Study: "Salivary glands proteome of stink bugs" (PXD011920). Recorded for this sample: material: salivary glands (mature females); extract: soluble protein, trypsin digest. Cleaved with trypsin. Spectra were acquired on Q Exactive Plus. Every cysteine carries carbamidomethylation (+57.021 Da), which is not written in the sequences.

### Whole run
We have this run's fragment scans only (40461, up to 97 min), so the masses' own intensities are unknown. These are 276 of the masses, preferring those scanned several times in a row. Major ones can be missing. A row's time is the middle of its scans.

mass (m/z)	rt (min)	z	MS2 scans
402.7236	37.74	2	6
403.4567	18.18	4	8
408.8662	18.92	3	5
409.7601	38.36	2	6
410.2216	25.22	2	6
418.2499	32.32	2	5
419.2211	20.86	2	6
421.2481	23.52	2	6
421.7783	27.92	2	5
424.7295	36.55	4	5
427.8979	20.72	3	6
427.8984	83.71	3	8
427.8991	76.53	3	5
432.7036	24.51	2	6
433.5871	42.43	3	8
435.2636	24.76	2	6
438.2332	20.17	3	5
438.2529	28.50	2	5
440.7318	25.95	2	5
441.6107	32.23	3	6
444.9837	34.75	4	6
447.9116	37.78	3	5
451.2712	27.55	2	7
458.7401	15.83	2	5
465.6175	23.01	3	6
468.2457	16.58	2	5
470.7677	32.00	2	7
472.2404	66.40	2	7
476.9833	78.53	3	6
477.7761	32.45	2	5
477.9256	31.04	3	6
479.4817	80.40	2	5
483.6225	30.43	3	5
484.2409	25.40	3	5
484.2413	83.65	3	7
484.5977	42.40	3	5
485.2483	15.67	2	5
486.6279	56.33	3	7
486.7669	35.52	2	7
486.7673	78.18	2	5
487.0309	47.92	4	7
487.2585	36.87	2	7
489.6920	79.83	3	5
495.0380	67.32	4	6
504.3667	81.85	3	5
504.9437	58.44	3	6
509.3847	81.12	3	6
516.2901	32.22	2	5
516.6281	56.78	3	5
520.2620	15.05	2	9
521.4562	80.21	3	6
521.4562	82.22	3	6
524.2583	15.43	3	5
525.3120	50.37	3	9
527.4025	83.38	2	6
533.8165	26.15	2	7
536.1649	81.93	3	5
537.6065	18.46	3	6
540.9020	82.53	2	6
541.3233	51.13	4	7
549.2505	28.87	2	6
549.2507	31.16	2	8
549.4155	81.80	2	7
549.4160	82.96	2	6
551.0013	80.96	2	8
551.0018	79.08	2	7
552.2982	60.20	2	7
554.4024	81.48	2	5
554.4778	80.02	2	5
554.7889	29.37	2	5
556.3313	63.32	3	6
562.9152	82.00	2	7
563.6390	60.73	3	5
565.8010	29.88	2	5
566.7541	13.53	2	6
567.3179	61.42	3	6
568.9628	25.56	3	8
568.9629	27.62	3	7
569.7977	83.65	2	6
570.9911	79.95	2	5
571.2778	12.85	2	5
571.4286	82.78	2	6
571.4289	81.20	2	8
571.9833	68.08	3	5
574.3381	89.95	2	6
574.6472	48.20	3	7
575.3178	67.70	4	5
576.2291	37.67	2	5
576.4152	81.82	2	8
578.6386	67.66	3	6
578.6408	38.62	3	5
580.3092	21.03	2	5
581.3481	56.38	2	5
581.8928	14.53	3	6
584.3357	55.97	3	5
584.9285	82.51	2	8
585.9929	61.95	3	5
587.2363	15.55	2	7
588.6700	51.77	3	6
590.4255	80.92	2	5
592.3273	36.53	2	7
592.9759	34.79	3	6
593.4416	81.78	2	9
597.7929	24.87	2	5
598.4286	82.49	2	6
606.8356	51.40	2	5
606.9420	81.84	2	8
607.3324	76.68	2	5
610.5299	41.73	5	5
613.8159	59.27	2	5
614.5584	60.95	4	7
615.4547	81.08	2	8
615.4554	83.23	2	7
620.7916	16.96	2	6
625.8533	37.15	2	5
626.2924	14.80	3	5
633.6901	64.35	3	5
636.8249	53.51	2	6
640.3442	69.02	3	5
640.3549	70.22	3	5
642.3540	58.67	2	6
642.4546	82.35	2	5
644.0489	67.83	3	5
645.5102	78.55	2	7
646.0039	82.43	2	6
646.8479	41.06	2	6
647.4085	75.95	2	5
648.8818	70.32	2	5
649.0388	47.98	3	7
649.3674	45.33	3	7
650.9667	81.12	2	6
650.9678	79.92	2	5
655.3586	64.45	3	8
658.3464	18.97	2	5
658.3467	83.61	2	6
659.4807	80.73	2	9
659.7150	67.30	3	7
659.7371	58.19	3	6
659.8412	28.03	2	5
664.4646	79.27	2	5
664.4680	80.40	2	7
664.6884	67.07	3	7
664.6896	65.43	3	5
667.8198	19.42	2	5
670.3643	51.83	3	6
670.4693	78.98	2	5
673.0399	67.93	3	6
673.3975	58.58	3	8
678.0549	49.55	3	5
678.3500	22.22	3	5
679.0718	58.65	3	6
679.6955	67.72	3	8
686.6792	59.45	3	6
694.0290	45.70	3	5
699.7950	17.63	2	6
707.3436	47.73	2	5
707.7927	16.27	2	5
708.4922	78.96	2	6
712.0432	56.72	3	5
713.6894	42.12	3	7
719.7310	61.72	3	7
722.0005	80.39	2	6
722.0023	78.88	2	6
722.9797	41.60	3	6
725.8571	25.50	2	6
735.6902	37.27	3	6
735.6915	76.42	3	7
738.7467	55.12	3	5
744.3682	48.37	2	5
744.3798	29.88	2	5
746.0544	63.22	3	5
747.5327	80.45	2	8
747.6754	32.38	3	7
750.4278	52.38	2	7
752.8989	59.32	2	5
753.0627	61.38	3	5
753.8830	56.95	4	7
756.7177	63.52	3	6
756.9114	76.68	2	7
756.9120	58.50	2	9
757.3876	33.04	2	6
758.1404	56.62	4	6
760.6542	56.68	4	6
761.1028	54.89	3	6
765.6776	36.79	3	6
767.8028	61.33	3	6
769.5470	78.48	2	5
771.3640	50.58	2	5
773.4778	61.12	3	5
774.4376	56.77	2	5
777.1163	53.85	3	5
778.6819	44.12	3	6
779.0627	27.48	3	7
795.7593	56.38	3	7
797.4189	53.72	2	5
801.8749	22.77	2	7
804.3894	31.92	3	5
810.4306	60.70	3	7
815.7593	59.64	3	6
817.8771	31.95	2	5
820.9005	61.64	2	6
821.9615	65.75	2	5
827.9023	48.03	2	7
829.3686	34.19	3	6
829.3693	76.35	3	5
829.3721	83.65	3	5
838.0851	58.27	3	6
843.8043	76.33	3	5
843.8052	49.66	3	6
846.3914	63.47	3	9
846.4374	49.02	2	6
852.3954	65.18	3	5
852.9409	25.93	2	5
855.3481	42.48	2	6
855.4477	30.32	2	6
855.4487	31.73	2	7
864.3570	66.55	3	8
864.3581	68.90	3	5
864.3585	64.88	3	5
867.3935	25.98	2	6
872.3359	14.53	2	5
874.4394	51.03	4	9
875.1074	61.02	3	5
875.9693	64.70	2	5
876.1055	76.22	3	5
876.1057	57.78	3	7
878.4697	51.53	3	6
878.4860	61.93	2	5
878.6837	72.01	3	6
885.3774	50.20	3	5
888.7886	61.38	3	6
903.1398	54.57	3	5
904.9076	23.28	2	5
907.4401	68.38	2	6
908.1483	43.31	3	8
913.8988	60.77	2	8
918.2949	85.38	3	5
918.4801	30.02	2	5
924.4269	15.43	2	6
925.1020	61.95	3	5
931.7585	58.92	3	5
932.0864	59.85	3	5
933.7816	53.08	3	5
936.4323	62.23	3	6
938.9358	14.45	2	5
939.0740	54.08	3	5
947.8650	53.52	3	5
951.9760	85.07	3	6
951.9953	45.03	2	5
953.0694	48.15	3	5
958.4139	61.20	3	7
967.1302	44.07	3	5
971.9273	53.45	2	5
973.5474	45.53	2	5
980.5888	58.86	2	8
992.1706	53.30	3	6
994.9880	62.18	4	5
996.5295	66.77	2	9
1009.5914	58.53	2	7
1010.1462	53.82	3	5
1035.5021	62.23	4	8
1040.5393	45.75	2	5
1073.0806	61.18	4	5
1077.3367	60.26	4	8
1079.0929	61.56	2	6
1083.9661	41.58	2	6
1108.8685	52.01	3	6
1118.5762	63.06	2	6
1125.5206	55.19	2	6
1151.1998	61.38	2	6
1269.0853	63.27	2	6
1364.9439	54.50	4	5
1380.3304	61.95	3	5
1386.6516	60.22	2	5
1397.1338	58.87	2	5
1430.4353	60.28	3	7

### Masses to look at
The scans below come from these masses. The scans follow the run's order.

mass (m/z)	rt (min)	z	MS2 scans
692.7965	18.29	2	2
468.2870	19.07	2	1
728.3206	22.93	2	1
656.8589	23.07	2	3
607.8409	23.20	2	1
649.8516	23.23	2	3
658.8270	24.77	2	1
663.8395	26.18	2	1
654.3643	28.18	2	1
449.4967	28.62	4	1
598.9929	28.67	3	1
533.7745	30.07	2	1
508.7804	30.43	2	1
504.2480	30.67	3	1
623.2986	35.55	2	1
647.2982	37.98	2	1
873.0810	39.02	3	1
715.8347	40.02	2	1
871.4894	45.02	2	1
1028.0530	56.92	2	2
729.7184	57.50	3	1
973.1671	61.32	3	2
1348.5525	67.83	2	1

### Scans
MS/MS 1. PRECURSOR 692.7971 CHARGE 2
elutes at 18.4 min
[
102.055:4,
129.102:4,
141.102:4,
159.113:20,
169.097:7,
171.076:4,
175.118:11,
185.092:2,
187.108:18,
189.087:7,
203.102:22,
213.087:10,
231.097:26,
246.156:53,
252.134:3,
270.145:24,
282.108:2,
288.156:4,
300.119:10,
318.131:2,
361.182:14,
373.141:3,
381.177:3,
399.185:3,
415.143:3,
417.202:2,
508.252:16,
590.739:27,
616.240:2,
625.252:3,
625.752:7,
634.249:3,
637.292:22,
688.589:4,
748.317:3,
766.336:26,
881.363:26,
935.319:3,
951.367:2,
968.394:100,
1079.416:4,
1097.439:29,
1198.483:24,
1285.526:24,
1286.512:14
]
Proposed peptides:
1) VSTESDEEFDAR 0.99
Explained peaks: 968.394: y8 | 246.156: y2 | 1097.439: y9 | 590.739: y10-H2O++ | 881.363: y7 | 766.336: y6 | 231.097: internal TE | 1198.483: y10 | 1285.526: y11 | 270.145: b3-H2O | 637.292: y5 | 203.102: internal TE-CO | 159.113: a2 | 187.108: b2 | 508.252: y4 | 361.182: y3 | 175.118: y1 | 300.119: internal STE-H2O | 213.087: internal TE-H2O | 189.087: internal ST | 169.097: b2-H2O | 288.156: b3 | 102.055: imm E | 171.076: internal ST-H2O | 399.185: b4-H2O | 951.367: y8-NH3 | 417.202: b4 | 318.131: internal STE

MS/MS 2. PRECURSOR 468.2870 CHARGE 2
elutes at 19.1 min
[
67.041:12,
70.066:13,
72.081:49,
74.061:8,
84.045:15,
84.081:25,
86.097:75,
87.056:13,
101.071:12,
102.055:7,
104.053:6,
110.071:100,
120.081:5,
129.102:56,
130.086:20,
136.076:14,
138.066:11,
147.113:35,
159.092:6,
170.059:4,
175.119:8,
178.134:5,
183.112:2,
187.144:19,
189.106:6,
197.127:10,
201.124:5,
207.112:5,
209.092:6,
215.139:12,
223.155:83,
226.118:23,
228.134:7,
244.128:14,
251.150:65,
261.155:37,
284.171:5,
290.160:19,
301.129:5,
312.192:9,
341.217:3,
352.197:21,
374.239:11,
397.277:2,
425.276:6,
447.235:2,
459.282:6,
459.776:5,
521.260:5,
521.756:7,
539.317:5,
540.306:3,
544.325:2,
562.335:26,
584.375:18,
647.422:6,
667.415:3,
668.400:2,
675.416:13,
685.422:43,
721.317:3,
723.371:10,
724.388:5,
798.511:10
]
Proposed peptides:
1) HITPLLNK 0.99
Explained peaks: 110.071: imm H | 223.155: a2 | 86.097: imm L/I | 251.150: b2 | 129.102: y1-H2O | 685.422: y6 | 261.155: y2 | 147.113: y1 | 562.335: b5 | 84.081: imm K-NH3 | 352.197: b3 | 130.086: y1-NH3 | 187.144: internal IT-CO | 584.375: y5 | 244.128: y2-NH3 | 675.416: b6 | 70.066: imm P | 87.056: imm N | 215.139: internal IT | 374.239: y3 | 197.127: internal IT-H2O | 798.511: y7 | 312.192: internal ITP | 74.061: imm T | 228.134: internal LN | 459.282: parent-H2O++ | 647.422: a6 | 425.276: internal ITPL | 459.776: parent-NH3++ | 667.415: y6-H2O | 341.217: internal LLN | 544.325: b5-H2O | 668.400: y6-NH3

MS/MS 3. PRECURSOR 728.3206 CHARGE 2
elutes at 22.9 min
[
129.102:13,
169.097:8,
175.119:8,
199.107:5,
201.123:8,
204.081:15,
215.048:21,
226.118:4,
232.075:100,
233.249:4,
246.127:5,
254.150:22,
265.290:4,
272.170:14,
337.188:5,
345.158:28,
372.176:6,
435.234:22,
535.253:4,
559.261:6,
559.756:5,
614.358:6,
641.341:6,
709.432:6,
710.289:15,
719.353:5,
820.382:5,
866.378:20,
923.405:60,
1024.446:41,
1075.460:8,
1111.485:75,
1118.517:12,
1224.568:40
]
Proposed peptides:
1) ACLSTGGVCDYPR 0.99
Explained peaks: 232.075: b2 | 1111.485: y10 | 923.405: y8 | 1024.446: y9 | 1224.568: y11 | 345.158: b3 | 435.234: y3 | 866.378: y7 | 710.289: y5 | 204.081: a2 | 272.170: y2 | 175.119: y1 | 201.123: internal LS

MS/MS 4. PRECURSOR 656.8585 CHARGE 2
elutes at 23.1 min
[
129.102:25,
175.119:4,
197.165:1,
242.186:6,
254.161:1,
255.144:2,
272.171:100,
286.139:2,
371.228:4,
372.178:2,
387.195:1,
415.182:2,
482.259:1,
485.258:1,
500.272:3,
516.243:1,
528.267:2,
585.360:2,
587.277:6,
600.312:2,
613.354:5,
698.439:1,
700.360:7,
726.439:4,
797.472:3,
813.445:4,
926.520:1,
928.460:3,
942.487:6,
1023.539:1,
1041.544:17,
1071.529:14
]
Proposed peptides:
1) KWK(+14.02)QNNLDPR 0.85
Explained peaks: 272.171: y2 | 1041.544: b8 | 175.119: y1 | 255.144: y2-NH3 | 926.520: b7 | 254.161: y2-H2O | 1023.539: b8-H2O | 387.195: y3

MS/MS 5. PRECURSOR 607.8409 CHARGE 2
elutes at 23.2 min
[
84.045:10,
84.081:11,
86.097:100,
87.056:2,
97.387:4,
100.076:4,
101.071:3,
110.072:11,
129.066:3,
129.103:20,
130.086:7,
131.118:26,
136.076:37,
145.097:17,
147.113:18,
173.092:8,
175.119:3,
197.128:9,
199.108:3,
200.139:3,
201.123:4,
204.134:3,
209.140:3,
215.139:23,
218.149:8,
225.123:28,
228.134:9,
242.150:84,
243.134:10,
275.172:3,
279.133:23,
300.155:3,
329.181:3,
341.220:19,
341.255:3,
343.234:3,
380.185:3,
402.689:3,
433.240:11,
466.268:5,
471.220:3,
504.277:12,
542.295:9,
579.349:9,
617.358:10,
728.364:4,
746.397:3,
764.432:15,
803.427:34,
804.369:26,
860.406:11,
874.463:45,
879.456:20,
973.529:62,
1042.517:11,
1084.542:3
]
Proposed peptides:
1) LQVAGEIASQAK 0.99
Explained peaks: 86.097: imm L/I | 242.150: b2 | 973.529: y10 | 874.463: y9 | 803.427: y8 | 225.123: b2-NH3 | 215.139: internal EI-CO | 129.103: y1-H2O | 341.220: b3 | 147.113: y1 | 764.432: b8-H2O | 504.277: y5 | 433.240: y4 | 84.081: imm K-NH3 | 617.358: y6 | 243.134: internal EI | 84.045: imm E-H2O | 542.295: y11-H2O++ | 228.134: internal QV | 218.149: y2 | 130.086: y1-NH3 | 201.123: y2-NH3 | 129.066: internal AG | 200.139: y2-H2O | 300.155: internal GEI | 101.071: imm Q | 746.397: y7 | 329.181: y3-NH3

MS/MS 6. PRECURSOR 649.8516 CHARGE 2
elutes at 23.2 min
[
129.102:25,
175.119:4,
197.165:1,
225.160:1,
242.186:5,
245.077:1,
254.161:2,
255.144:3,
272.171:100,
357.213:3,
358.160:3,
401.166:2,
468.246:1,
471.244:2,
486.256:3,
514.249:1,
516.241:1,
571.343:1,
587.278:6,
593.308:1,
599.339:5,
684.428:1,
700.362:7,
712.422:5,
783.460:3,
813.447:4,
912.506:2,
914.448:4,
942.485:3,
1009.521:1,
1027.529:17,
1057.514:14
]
Relative to scan 4, the neutral mass is about 14.01 Da lighter. Recurring here: scan 4's y1 and y2. Moved by the same mass: that scan's b7 to 912.506, b8 to 1027.529.
Proposed peptides:
1) KWKQNNLDPR 0.90
Explained peaks: 272.171: y2 | 1027.529: b8 | 175.119: y1 | 255.144: y2-NH3 | 912.506: b7 | 254.161: y2-H2O | 1009.521: b8-H2O

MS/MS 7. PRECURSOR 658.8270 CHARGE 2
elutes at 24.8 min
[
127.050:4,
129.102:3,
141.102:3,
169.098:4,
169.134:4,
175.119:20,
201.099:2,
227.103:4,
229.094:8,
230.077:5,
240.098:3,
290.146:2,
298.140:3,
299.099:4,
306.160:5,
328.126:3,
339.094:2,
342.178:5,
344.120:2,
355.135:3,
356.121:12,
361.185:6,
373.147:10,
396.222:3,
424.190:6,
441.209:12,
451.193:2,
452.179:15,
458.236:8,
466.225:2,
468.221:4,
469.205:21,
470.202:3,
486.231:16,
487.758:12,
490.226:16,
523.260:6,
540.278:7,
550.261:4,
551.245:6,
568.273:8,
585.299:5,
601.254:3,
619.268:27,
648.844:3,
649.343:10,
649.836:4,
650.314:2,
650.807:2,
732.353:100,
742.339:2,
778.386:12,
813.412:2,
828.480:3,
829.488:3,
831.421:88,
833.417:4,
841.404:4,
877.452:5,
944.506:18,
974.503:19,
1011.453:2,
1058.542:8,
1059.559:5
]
Proposed peptides:
1) GSNNLVLEEADR 0.99
Explained peaks: 732.353: y6 | 831.421: y7 | 619.268: y5 | 469.205: b5-NH3 | 175.119: y1 | 944.506: y8 | 490.226: y4 | 486.231: b5 | 356.121: b4-NH3 | 373.147: b4 | 568.273: b6-NH3 | 229.094: internal NN | 1058.542: y9 | 458.236: a5 | 361.185: y3 | 342.178: internal NNL | 585.299: b6 | 127.050: b2-H2O | 468.221: b5-H2O | 355.135: b4-H2O | 601.254: y5-H2O | 290.146: y2 | 201.099: internal NN-CO | 650.314: parent-NH3++ | 813.412: y7-H2O

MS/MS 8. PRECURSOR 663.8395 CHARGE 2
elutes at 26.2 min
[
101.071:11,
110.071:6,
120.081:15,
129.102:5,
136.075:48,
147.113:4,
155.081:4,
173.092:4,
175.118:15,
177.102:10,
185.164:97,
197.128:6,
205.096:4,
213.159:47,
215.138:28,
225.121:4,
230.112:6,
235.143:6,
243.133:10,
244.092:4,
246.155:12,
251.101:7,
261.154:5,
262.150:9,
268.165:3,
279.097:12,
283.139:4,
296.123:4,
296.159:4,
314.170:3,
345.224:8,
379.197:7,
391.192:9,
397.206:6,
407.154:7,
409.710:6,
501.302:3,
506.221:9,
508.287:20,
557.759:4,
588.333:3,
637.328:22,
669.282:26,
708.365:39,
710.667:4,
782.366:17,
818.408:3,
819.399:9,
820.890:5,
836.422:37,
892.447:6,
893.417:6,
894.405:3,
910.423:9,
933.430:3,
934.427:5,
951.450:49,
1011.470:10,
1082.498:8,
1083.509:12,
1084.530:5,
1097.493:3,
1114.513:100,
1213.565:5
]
Proposed peptides:
1) LVYDQAEYVAR 0.99
Explained peaks: 1114.513: y9 | 185.164: a2 | 951.450: y8 | 136.075: imm Y | 213.159: b2 | 708.365: y6 | 836.422: y7 | 637.328: y5 | 508.287: y4 | 175.118: y1 | 246.155: y2 | 279.097: internal YD | 101.071: imm Q | 506.221: internal VYDQ | 345.224: y3 | 407.154: internal YDQ | 251.101: internal YD-CO | 409.710: y7-H2O++ | 934.427: y8-NH3 | 244.092: internal DQ | 557.759: y9++ | 1097.493: y9-NH3 | 818.408: y7-H2O

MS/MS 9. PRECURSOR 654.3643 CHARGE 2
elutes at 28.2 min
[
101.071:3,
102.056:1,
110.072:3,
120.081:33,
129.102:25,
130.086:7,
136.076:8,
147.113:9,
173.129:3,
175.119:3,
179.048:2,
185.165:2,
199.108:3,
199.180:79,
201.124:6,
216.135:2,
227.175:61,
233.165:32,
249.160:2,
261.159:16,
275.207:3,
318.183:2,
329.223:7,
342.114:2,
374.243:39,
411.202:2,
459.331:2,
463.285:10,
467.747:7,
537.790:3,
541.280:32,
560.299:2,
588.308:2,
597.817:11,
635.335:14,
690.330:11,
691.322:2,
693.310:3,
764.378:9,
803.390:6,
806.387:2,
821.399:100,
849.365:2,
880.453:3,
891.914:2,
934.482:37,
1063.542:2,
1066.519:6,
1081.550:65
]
Proposed peptides:
1) LIFIGEGDTSKK 0.99
Explained peaks: 821.399: y8 | 199.180: a2 | 1081.550: y10 | 227.175: b2 | 374.243: b3 | 934.482: y9 | 120.081: imm F | 233.165: internal IF-CO | 541.280: y10++ | 129.102: y1-H2O | 261.159: internal IF | 635.335: y6 | 597.817: y11++ | 463.285: y4 | 764.378: y7 | 147.113: y1 | 467.747: y9++ | 130.086: y1-NH3 | 803.390: y8-H2O | 275.207: y2 | 318.183: internal FIG | 1063.542: y10-H2O | 411.202: y8++ | 216.135: internal SK | 560.299: y5-H2O | 102.056: imm E

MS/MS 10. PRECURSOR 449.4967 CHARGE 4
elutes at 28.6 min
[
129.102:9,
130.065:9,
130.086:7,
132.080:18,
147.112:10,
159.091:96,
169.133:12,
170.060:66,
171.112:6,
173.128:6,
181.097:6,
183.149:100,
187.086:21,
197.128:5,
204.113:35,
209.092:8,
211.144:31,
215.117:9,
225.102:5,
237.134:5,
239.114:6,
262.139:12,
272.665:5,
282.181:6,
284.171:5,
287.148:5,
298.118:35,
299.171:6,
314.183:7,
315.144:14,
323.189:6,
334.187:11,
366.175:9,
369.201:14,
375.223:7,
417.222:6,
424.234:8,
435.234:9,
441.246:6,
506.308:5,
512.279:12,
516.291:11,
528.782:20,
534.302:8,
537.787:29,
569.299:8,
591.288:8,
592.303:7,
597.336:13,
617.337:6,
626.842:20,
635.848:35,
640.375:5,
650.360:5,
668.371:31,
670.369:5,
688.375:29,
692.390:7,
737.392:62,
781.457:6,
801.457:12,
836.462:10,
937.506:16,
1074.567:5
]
Proposed peptides:
1) WQPIPVHTVPQHLDK 0.99
Explained peaks: 183.149: internal PI-CO | 159.091: imm W | 737.392: y6 | 635.848: y11++ | 298.118: b2-NH3 | 211.144: internal PI | 537.787: y9++ | 528.782: y9-H2O++ | 626.842: y11-H2O++ | 937.506: y8 | 369.201: y6++ | 315.144: b2 | 262.139: y2 | 169.133: internal PV-CO | 512.279: y4 | 334.187: internal PVH | 836.462: y7 | 147.112: y1 | 129.102: y1-H2O | 435.234: internal PVHT | 366.175: internal HLD | 424.234: y11+++ | 534.302: internal PVHTV | 591.288: internal PQHLD | 375.223: y3 | 692.390: y12++ | 130.086: y1-NH3 | 239.114: internal HT | 287.148: a2 | 197.128: internal PV | 1074.567: y9 | 237.134: internal VH

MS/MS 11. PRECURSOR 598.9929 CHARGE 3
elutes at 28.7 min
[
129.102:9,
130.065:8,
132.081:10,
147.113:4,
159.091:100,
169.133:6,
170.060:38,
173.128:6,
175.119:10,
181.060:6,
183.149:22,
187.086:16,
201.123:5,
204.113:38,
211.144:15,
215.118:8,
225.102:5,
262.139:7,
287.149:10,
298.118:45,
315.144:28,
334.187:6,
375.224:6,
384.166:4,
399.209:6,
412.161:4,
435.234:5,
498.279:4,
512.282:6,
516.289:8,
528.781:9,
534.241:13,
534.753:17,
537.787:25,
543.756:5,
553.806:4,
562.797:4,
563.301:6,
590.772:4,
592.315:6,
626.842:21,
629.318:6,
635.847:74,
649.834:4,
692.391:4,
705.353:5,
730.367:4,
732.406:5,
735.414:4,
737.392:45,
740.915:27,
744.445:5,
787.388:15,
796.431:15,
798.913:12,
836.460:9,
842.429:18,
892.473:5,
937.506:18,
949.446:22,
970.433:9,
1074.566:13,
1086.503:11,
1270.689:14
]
Same neutral mass as scan 10, in a different charge state and at about the same time. Shared peaks include that scan's y4, y6, y7, y8, y9, y9++, y11++ and y12++.
Proposed peptides:
1) WQPIPVHTVPQHLDK 0.99
Explained peaks: 159.091: imm W | 635.847: y11++ | 737.392: y6 | 298.118: b2-NH3 | 315.144: b2 | 740.915: y13++ | 537.787: y9++ | 183.149: internal PI-CO | 626.842: y11-H2O++ | 937.506: y8 | 211.144: internal PI | 796.431: y14-NH3++ | 1270.689: y11 | 1074.566: y9 | 287.149: a2 | 836.460: y7 | 528.781: y9-H2O++ | 129.102: y1-H2O | 262.139: y2 | 173.128: internal TV-CO | 512.282: y4 | 334.187: internal PVH | 375.224: y3 | 732.406: y13-NH3++ | 201.123: internal TV | 435.234: internal PVHT | 147.113: y1 | 692.391: y12++

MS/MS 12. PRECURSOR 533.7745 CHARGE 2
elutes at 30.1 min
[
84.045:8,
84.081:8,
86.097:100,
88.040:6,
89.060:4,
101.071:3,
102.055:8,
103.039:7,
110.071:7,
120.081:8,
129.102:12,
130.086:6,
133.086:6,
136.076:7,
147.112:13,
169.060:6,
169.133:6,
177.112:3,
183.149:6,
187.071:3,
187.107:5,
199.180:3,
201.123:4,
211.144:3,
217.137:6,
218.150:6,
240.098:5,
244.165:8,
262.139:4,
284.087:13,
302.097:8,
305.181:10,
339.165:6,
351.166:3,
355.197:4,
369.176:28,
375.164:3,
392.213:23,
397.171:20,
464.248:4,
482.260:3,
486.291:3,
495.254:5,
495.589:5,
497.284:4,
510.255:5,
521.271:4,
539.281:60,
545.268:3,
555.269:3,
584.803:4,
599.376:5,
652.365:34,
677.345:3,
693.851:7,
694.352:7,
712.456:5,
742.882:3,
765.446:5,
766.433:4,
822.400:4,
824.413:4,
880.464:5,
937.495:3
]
Proposed peptides:
1) EGDLLFSSAK 0.99
Explained peaks: 86.097: imm L/I | 539.281: y5 | 652.365: y6 | 392.213: y4 | 397.171: b4-H2O | 284.087: b3-H2O | 147.112: y1 | 129.102: y1-H2O | 305.181: y3 | 120.081: imm F | 84.081: imm K-NH3 | 302.097: b3 | 84.045: imm E-H2O | 102.055: a1 | 169.060: b2-H2O | 218.150: y2 | 130.086: y1-NH3 | 88.040: imm D | 765.446: y7 | 510.255: b5-H2O | 521.271: y5-H2O | 201.123: y2-NH3 | 937.495: y9 | 187.071: b2

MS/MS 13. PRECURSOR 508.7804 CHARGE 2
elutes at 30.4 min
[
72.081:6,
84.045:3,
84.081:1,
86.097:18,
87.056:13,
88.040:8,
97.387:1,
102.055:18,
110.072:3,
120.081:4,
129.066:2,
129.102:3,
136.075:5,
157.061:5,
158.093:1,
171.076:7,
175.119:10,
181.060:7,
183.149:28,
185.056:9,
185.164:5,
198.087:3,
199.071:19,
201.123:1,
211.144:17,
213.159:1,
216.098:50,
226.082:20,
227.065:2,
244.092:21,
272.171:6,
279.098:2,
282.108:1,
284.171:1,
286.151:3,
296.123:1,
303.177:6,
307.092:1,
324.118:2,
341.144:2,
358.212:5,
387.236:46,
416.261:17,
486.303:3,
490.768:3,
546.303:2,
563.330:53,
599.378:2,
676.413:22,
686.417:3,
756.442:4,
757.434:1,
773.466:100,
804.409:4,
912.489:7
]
Proposed peptides:
1) NEPLFLQR 0.99
Explained peaks: 773.466: y6 | 563.330: y4 | 216.098: a2 | 387.236: y6++ | 183.149: internal PL-CO | 676.413: y5 | 244.092: b2 | 226.082: b2-H2O | 102.055: imm E | 86.097: imm L/I | 416.261: y3 | 211.144: internal PL | 87.056: a1 | 175.119: y1 | 303.177: y2 | 358.212: internal PLF | 120.081: imm F | 756.442: y6-NH3 | 286.151: y2-NH3 | 84.045: imm E-H2O | 546.303: y4-NH3 | 341.144: b3 | 324.118: b3-NH3 | 227.065: b2-NH3 | 158.093: y1-NH3

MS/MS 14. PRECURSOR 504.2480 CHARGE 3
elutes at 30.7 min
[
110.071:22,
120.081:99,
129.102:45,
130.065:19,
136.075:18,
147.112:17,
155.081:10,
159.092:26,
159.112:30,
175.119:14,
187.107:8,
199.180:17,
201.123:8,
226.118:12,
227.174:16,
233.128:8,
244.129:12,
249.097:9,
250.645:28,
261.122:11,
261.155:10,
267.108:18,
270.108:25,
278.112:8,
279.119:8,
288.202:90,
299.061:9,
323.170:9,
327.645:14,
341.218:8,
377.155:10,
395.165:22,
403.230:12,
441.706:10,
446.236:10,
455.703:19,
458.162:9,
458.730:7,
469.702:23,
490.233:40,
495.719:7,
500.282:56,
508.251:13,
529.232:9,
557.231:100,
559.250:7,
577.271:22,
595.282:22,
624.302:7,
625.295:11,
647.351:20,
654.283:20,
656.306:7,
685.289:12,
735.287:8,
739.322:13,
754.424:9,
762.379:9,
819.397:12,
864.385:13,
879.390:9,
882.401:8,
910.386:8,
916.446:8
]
Proposed peptides:
1) EHQISPGDFPDIR 0.99
Explained peaks: 120.081: imm F | 288.202: y2 | 500.282: y4 | 250.645: y4++ | 270.108: internal PGD | 595.282: b5 | 110.071: imm H | 577.271: b5-H2O | 395.165: b3 | 647.351: y5 | 267.108: b2 | 175.119: y1 | 864.385: b8 | 508.251: b4 | 819.397: y7 | 403.230: y3 | 377.155: b3-H2O | 155.081: internal PG | 762.379: y6 | 249.097: b2-H2O | 916.446: y8 | 201.123: internal IS | 458.730: y8++

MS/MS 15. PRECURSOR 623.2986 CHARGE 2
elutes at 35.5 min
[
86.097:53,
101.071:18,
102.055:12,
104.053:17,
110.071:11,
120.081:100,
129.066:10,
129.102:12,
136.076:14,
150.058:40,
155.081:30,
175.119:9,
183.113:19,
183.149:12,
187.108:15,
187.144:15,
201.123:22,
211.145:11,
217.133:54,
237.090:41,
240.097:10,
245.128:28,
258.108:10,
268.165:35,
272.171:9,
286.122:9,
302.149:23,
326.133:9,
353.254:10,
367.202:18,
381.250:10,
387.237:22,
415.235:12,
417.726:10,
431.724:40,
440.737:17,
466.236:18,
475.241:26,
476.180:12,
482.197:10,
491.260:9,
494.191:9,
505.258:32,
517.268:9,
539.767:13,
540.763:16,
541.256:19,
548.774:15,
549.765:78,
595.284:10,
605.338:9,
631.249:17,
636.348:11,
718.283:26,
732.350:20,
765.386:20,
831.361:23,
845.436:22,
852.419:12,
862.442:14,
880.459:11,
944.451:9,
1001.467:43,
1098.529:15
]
Proposed peptides:
1) FPGLLSHQESM 0.99
Explained peaks: 120.081: imm F | 549.765: y10++ | 217.133: a2 | 86.097: imm L/I | 1001.467: y9 | 237.090: y2 | 150.058: y1 | 268.165: internal PGL | 505.258: b9++ | 155.081: internal PG | 245.128: b2 | 718.283: y6 | 302.149: b3 | 831.361: y7 | 387.237: a4 | 201.123: internal LS | 541.256: y10-NH3++ | 183.113: internal LS-H2O | 101.071: imm Q | 104.053: imm M | 440.737: b8++ | 631.249: y5 | 540.763: y10-H2O++ | 1098.529: y10 | 548.774: b10++ | 539.767: b10-H2O++ | 415.235: b4 | 476.180: y4-H2O | 102.055: imm E | 880.459: b8 | 110.071: imm H | 482.197: internal SHQE | 258.108: internal QE | 381.250: internal PGLL | 240.097: internal QE-H2O | 605.338: internal PGLLSH | 494.191: y4 | 944.451: y8

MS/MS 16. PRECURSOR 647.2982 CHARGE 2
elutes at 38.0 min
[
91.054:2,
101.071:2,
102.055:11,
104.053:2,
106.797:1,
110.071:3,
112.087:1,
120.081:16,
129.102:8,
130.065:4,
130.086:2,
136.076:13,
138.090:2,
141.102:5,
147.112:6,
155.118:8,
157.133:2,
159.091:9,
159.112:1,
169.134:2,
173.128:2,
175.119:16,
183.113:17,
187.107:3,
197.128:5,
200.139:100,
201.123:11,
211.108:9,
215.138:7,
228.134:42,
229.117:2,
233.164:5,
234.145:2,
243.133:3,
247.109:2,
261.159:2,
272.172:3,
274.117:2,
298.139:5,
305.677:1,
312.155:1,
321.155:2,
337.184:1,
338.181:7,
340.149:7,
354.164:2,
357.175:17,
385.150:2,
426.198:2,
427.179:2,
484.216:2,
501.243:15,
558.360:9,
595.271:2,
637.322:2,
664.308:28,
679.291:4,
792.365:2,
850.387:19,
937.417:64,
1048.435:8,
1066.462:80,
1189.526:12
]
Proposed peptides:
1) NLESWYYYR 0.99
Explained peaks: 200.139: a2 | 1066.462: y7 | 937.417: y6 | 228.134: b2 | 664.308: y4 | 850.387: y5 | 357.175: b3 | 175.119: y1 | 501.243: y3 | 136.076: imm Y | 102.055: imm E | 211.108: b2-NH3 | 159.091: imm W | 338.181: y2 | 215.138: internal LE-CO | 340.149: b3-NH3 | 243.133: internal LE | 274.117: internal SW | 321.155: y2-NH3 | 427.179: b4-NH3 | 426.198: b4-H2O | 484.216: y3-NH3 | 112.087: imm R-NH3

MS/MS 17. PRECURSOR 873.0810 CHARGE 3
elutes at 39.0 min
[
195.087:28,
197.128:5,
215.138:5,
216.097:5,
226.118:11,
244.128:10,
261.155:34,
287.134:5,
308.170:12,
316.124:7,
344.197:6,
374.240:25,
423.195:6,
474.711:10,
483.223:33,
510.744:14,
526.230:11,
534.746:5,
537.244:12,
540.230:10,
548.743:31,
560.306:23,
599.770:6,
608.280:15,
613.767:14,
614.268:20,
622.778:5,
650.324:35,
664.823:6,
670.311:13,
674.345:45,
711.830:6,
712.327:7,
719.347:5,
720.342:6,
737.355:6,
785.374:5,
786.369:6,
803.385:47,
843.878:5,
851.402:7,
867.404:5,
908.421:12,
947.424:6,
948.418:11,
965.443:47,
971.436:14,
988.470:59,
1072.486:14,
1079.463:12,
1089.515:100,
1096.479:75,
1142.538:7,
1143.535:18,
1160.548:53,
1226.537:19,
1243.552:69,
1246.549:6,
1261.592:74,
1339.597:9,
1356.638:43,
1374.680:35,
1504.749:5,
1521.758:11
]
Proposed peptides:
1) GHLDNISNNMFITATNAENGELNK 0.99
Explained peaks: 1089.515: y10 | 1096.479: b10 | 1261.592: y12 | 1243.552: b11 | 988.470: y9 | 1160.548: y11 | 965.443: b9 | 803.385: y7 | 674.345: y6 | 1356.638: b12 | 1374.680: y13 | 650.324: b6 | 261.155: y2 | 483.223: b9++ | 548.743: b10++ | 195.087: b2 | 374.240: y3 | 560.306: y5 | 614.268: b11-NH3++ 13C | 1226.537: b11-NH3 | 1143.535: y11-NH3 | 613.767: b11-NH3++ | 1072.486: y10-NH3 | 971.436: y9-NH3 | 670.311: b12-NH3++ | 308.170: b3 | 537.244: b5 | 1079.463: b10-NH3 | 1521.758: y14 | 948.418: b9-NH3 | 474.711: b9-NH3++ | 540.230: b10-NH3++ | 244.128: y2-NH3 | 1339.597: b12-NH3 | 851.402: b8 | 316.124: internal SNN | 1142.538: y11-H2O | 737.355: b7 | 423.195: b4 | 786.369: y7-NH3 | 947.424: b9-H2O | 216.097: internal TN | 215.138: internal IT | 197.128: internal IT-H2O | 719.347: b7-H2O | 867.404: parent-NH3+++ | 785.374: y7-H2O | 287.134: internal ATN

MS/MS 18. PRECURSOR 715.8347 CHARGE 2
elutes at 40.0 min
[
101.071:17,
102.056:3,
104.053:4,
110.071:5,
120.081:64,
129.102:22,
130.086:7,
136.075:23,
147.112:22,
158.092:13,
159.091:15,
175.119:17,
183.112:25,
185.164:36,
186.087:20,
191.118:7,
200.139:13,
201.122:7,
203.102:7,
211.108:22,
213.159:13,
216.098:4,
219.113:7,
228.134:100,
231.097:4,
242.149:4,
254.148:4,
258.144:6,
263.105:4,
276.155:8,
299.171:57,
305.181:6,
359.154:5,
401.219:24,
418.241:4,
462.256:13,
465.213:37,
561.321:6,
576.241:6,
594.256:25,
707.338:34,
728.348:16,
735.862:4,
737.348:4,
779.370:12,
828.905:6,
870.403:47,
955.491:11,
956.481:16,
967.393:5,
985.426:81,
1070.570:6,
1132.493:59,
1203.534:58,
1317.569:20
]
Proposed peptides:
1) INAFDYLECSAK 0.99
Explained peaks: 228.134: b2 | 985.426: y8 | 120.081: imm F | 1132.493: y9 | 1203.534: y10 | 299.171: b3 | 870.403: y7 | 465.213: y4 | 707.338: y6 | 594.256: y5 | 136.075: imm Y | 211.108: b2-NH3 | 129.102: y1-H2O | 147.112: y1 | 1317.569: y11 | 186.087: internal NA | 200.139: a2 | 158.092: internal NA-CO | 191.118: internal AF-CO | 130.086: y1-NH3 | 219.113: internal AF | 201.122: y2-NH3 | 305.181: y3 | 576.241: y5-H2O | 102.056: imm E

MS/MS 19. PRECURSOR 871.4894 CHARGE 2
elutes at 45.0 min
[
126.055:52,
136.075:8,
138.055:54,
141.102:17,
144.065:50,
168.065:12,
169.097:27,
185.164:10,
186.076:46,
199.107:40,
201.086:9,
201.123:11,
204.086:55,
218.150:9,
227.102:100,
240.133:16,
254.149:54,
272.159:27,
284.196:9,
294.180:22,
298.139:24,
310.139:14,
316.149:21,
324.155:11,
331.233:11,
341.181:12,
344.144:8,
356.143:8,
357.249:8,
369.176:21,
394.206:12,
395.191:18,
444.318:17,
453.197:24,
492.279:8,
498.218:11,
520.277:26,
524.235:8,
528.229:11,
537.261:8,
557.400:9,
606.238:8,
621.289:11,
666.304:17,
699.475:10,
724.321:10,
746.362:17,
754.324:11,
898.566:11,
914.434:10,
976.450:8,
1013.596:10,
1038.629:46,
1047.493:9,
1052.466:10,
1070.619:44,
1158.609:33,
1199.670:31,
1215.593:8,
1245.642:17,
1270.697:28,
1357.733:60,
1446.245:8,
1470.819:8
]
Proposed peptides:
1) ASIISAEGDAQAAILLAK 0.99
Explained peaks: 1357.733: y14 | 254.149: b3-H2O | 1070.619: y11 | 1199.670: y12 | 1270.697: y13 | 272.159: b3 | 444.318: y4 | 331.233: y3 | 898.566: y9 | 201.123: y2-NH3 | 1013.596: y10 | 699.475: y7 | 557.400: y5 | 218.150: y2 | 1470.819: y15

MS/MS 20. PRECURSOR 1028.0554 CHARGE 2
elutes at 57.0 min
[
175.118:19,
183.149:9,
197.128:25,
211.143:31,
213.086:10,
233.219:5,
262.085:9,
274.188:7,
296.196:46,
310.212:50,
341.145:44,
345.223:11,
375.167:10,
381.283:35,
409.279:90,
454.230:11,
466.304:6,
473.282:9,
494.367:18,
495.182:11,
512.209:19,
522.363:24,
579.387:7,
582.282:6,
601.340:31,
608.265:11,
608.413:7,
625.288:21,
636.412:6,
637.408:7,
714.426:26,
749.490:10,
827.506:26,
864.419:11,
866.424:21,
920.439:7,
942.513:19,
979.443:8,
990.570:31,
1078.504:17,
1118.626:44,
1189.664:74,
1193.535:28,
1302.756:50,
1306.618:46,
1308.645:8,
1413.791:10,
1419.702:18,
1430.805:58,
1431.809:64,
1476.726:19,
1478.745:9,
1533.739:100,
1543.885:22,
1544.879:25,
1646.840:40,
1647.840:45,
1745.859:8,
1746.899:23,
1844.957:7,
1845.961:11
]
Proposed peptides:
1) LPVVIGGLLDVDCSEDIIK 0.90
Explained peaks: 1533.739: y14 | 409.279: b4 | 310.212: b3 | 296.196: internal PVV | 1306.618: y11 | 1647.840: y15 13C | 1646.840: y15 | 381.283: a4 | 211.143: b2 | 1193.535: y10 | 522.363: b5 | 1476.726: y13 | 494.367: a5 | 1419.702: y12 | 1078.504: y9 | 864.419: y7 | 1845.961: y17 13C | 749.490: b8 | 183.149: a2 | 979.443: y8 | 1844.957: y17 | 608.413: a7 | 579.387: b6 | 636.412: b7 | 466.304: internal PVVIG
Looks chimeric with: GNPDQIQLAQYLLQQAVR, 2+, precursor 1028.05. Ions: 175.118: y1 | 274.188: y2 | 345.223: y3 | 473.282: y4 | 512.209: b5 | 601.340: y5 | 714.426: y6 | 827.506: y7 | 990.570: y8 | 1118.626: y9 | 1189.664: y10 | 1302.756: y11 | 1430.805: y12 | 1543.885: y13

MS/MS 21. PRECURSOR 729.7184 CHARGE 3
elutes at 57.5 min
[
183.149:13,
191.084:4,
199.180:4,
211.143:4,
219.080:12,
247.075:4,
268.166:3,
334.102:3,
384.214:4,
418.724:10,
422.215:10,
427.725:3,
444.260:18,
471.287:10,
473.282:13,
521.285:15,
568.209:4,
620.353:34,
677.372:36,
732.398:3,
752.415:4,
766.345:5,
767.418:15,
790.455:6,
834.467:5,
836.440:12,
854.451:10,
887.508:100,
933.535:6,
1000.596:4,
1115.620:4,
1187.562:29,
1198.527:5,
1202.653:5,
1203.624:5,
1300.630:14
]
Proposed peptides:
1) HQGVVVFSMSDLPLGFGLAGR 0.99
Explained peaks: 887.508: y9 | 677.372: y7 | 620.353: b6 | 1187.562: b11 | 444.260: y9++ | 767.418: b7 | 521.285: b5 | 1300.630: b12 | 183.149: internal LP-CO | 473.282: y5 | 836.440: b8-H2O | 219.080: internal SM | 418.724: b8-H2O++ | 422.215: b4 | 854.451: b8 | 790.455: y8 | 1202.653: y12 | 211.143: internal LP | 384.214: b7++ | 191.084: internal SM-CO | 1000.596: y10 | 1115.620: y11 | 268.166: internal PLG | 427.725: b8++

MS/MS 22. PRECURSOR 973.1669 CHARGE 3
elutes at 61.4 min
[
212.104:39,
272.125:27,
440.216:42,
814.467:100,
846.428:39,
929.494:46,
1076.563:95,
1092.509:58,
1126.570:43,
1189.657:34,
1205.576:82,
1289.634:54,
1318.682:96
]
Proposed peptides:
1) YILDGWHQIYPNVEIFDPIETLNK 0.90
Explained peaks: 814.467: y7 | 1318.682: y11 | 1076.563: y9 | 1289.634: b10 | 929.494: y8 | 1126.570: b9 | 440.216: internal PNVE | 212.104: internal PN | 1189.657: y10

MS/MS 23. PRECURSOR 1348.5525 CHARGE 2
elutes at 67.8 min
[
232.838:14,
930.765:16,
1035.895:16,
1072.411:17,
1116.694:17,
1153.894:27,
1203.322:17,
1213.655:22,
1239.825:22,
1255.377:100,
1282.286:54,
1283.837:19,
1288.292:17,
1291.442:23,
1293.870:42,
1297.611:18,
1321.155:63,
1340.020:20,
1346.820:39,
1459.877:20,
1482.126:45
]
Proposed peptides: no confident match

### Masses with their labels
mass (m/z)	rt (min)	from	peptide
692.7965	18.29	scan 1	VSTESDEEFDAR
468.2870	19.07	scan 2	HITPLLNK
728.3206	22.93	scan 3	ACLSTGGVCDYPR
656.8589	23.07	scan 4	KWK(+14.02)QNNLDPR
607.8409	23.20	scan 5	LQVAGEIASQAK
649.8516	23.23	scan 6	KWKQNNLDPR
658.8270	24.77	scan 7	GSNNLVLEEADR
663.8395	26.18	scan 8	LVYDQAEYVAR
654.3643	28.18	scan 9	LIFIGEGDTSKK
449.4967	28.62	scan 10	WQPIPVHTVPQHLDK
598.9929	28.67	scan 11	WQPIPVHTVPQHLDK
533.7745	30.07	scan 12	EGDLLFSSAK
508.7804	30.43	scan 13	NEPLFLQR
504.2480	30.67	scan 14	EHQISPGDFPDIR
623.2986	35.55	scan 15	FPGLLSHQESM
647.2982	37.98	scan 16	NLESWYYYR
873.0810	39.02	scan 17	GHLDNISNNMFITATNAENGELNK
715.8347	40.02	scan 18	INAFDYLECSAK
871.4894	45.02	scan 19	ASIISAEGDAQAAILLAK
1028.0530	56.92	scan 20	LPVVIGGLLDVDCSEDIIK
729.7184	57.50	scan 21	HQGVVVFSMSDLPLGFGLAGR
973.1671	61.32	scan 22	YILDGWHQIYPNVEIFDPIETLNK
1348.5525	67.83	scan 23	unknown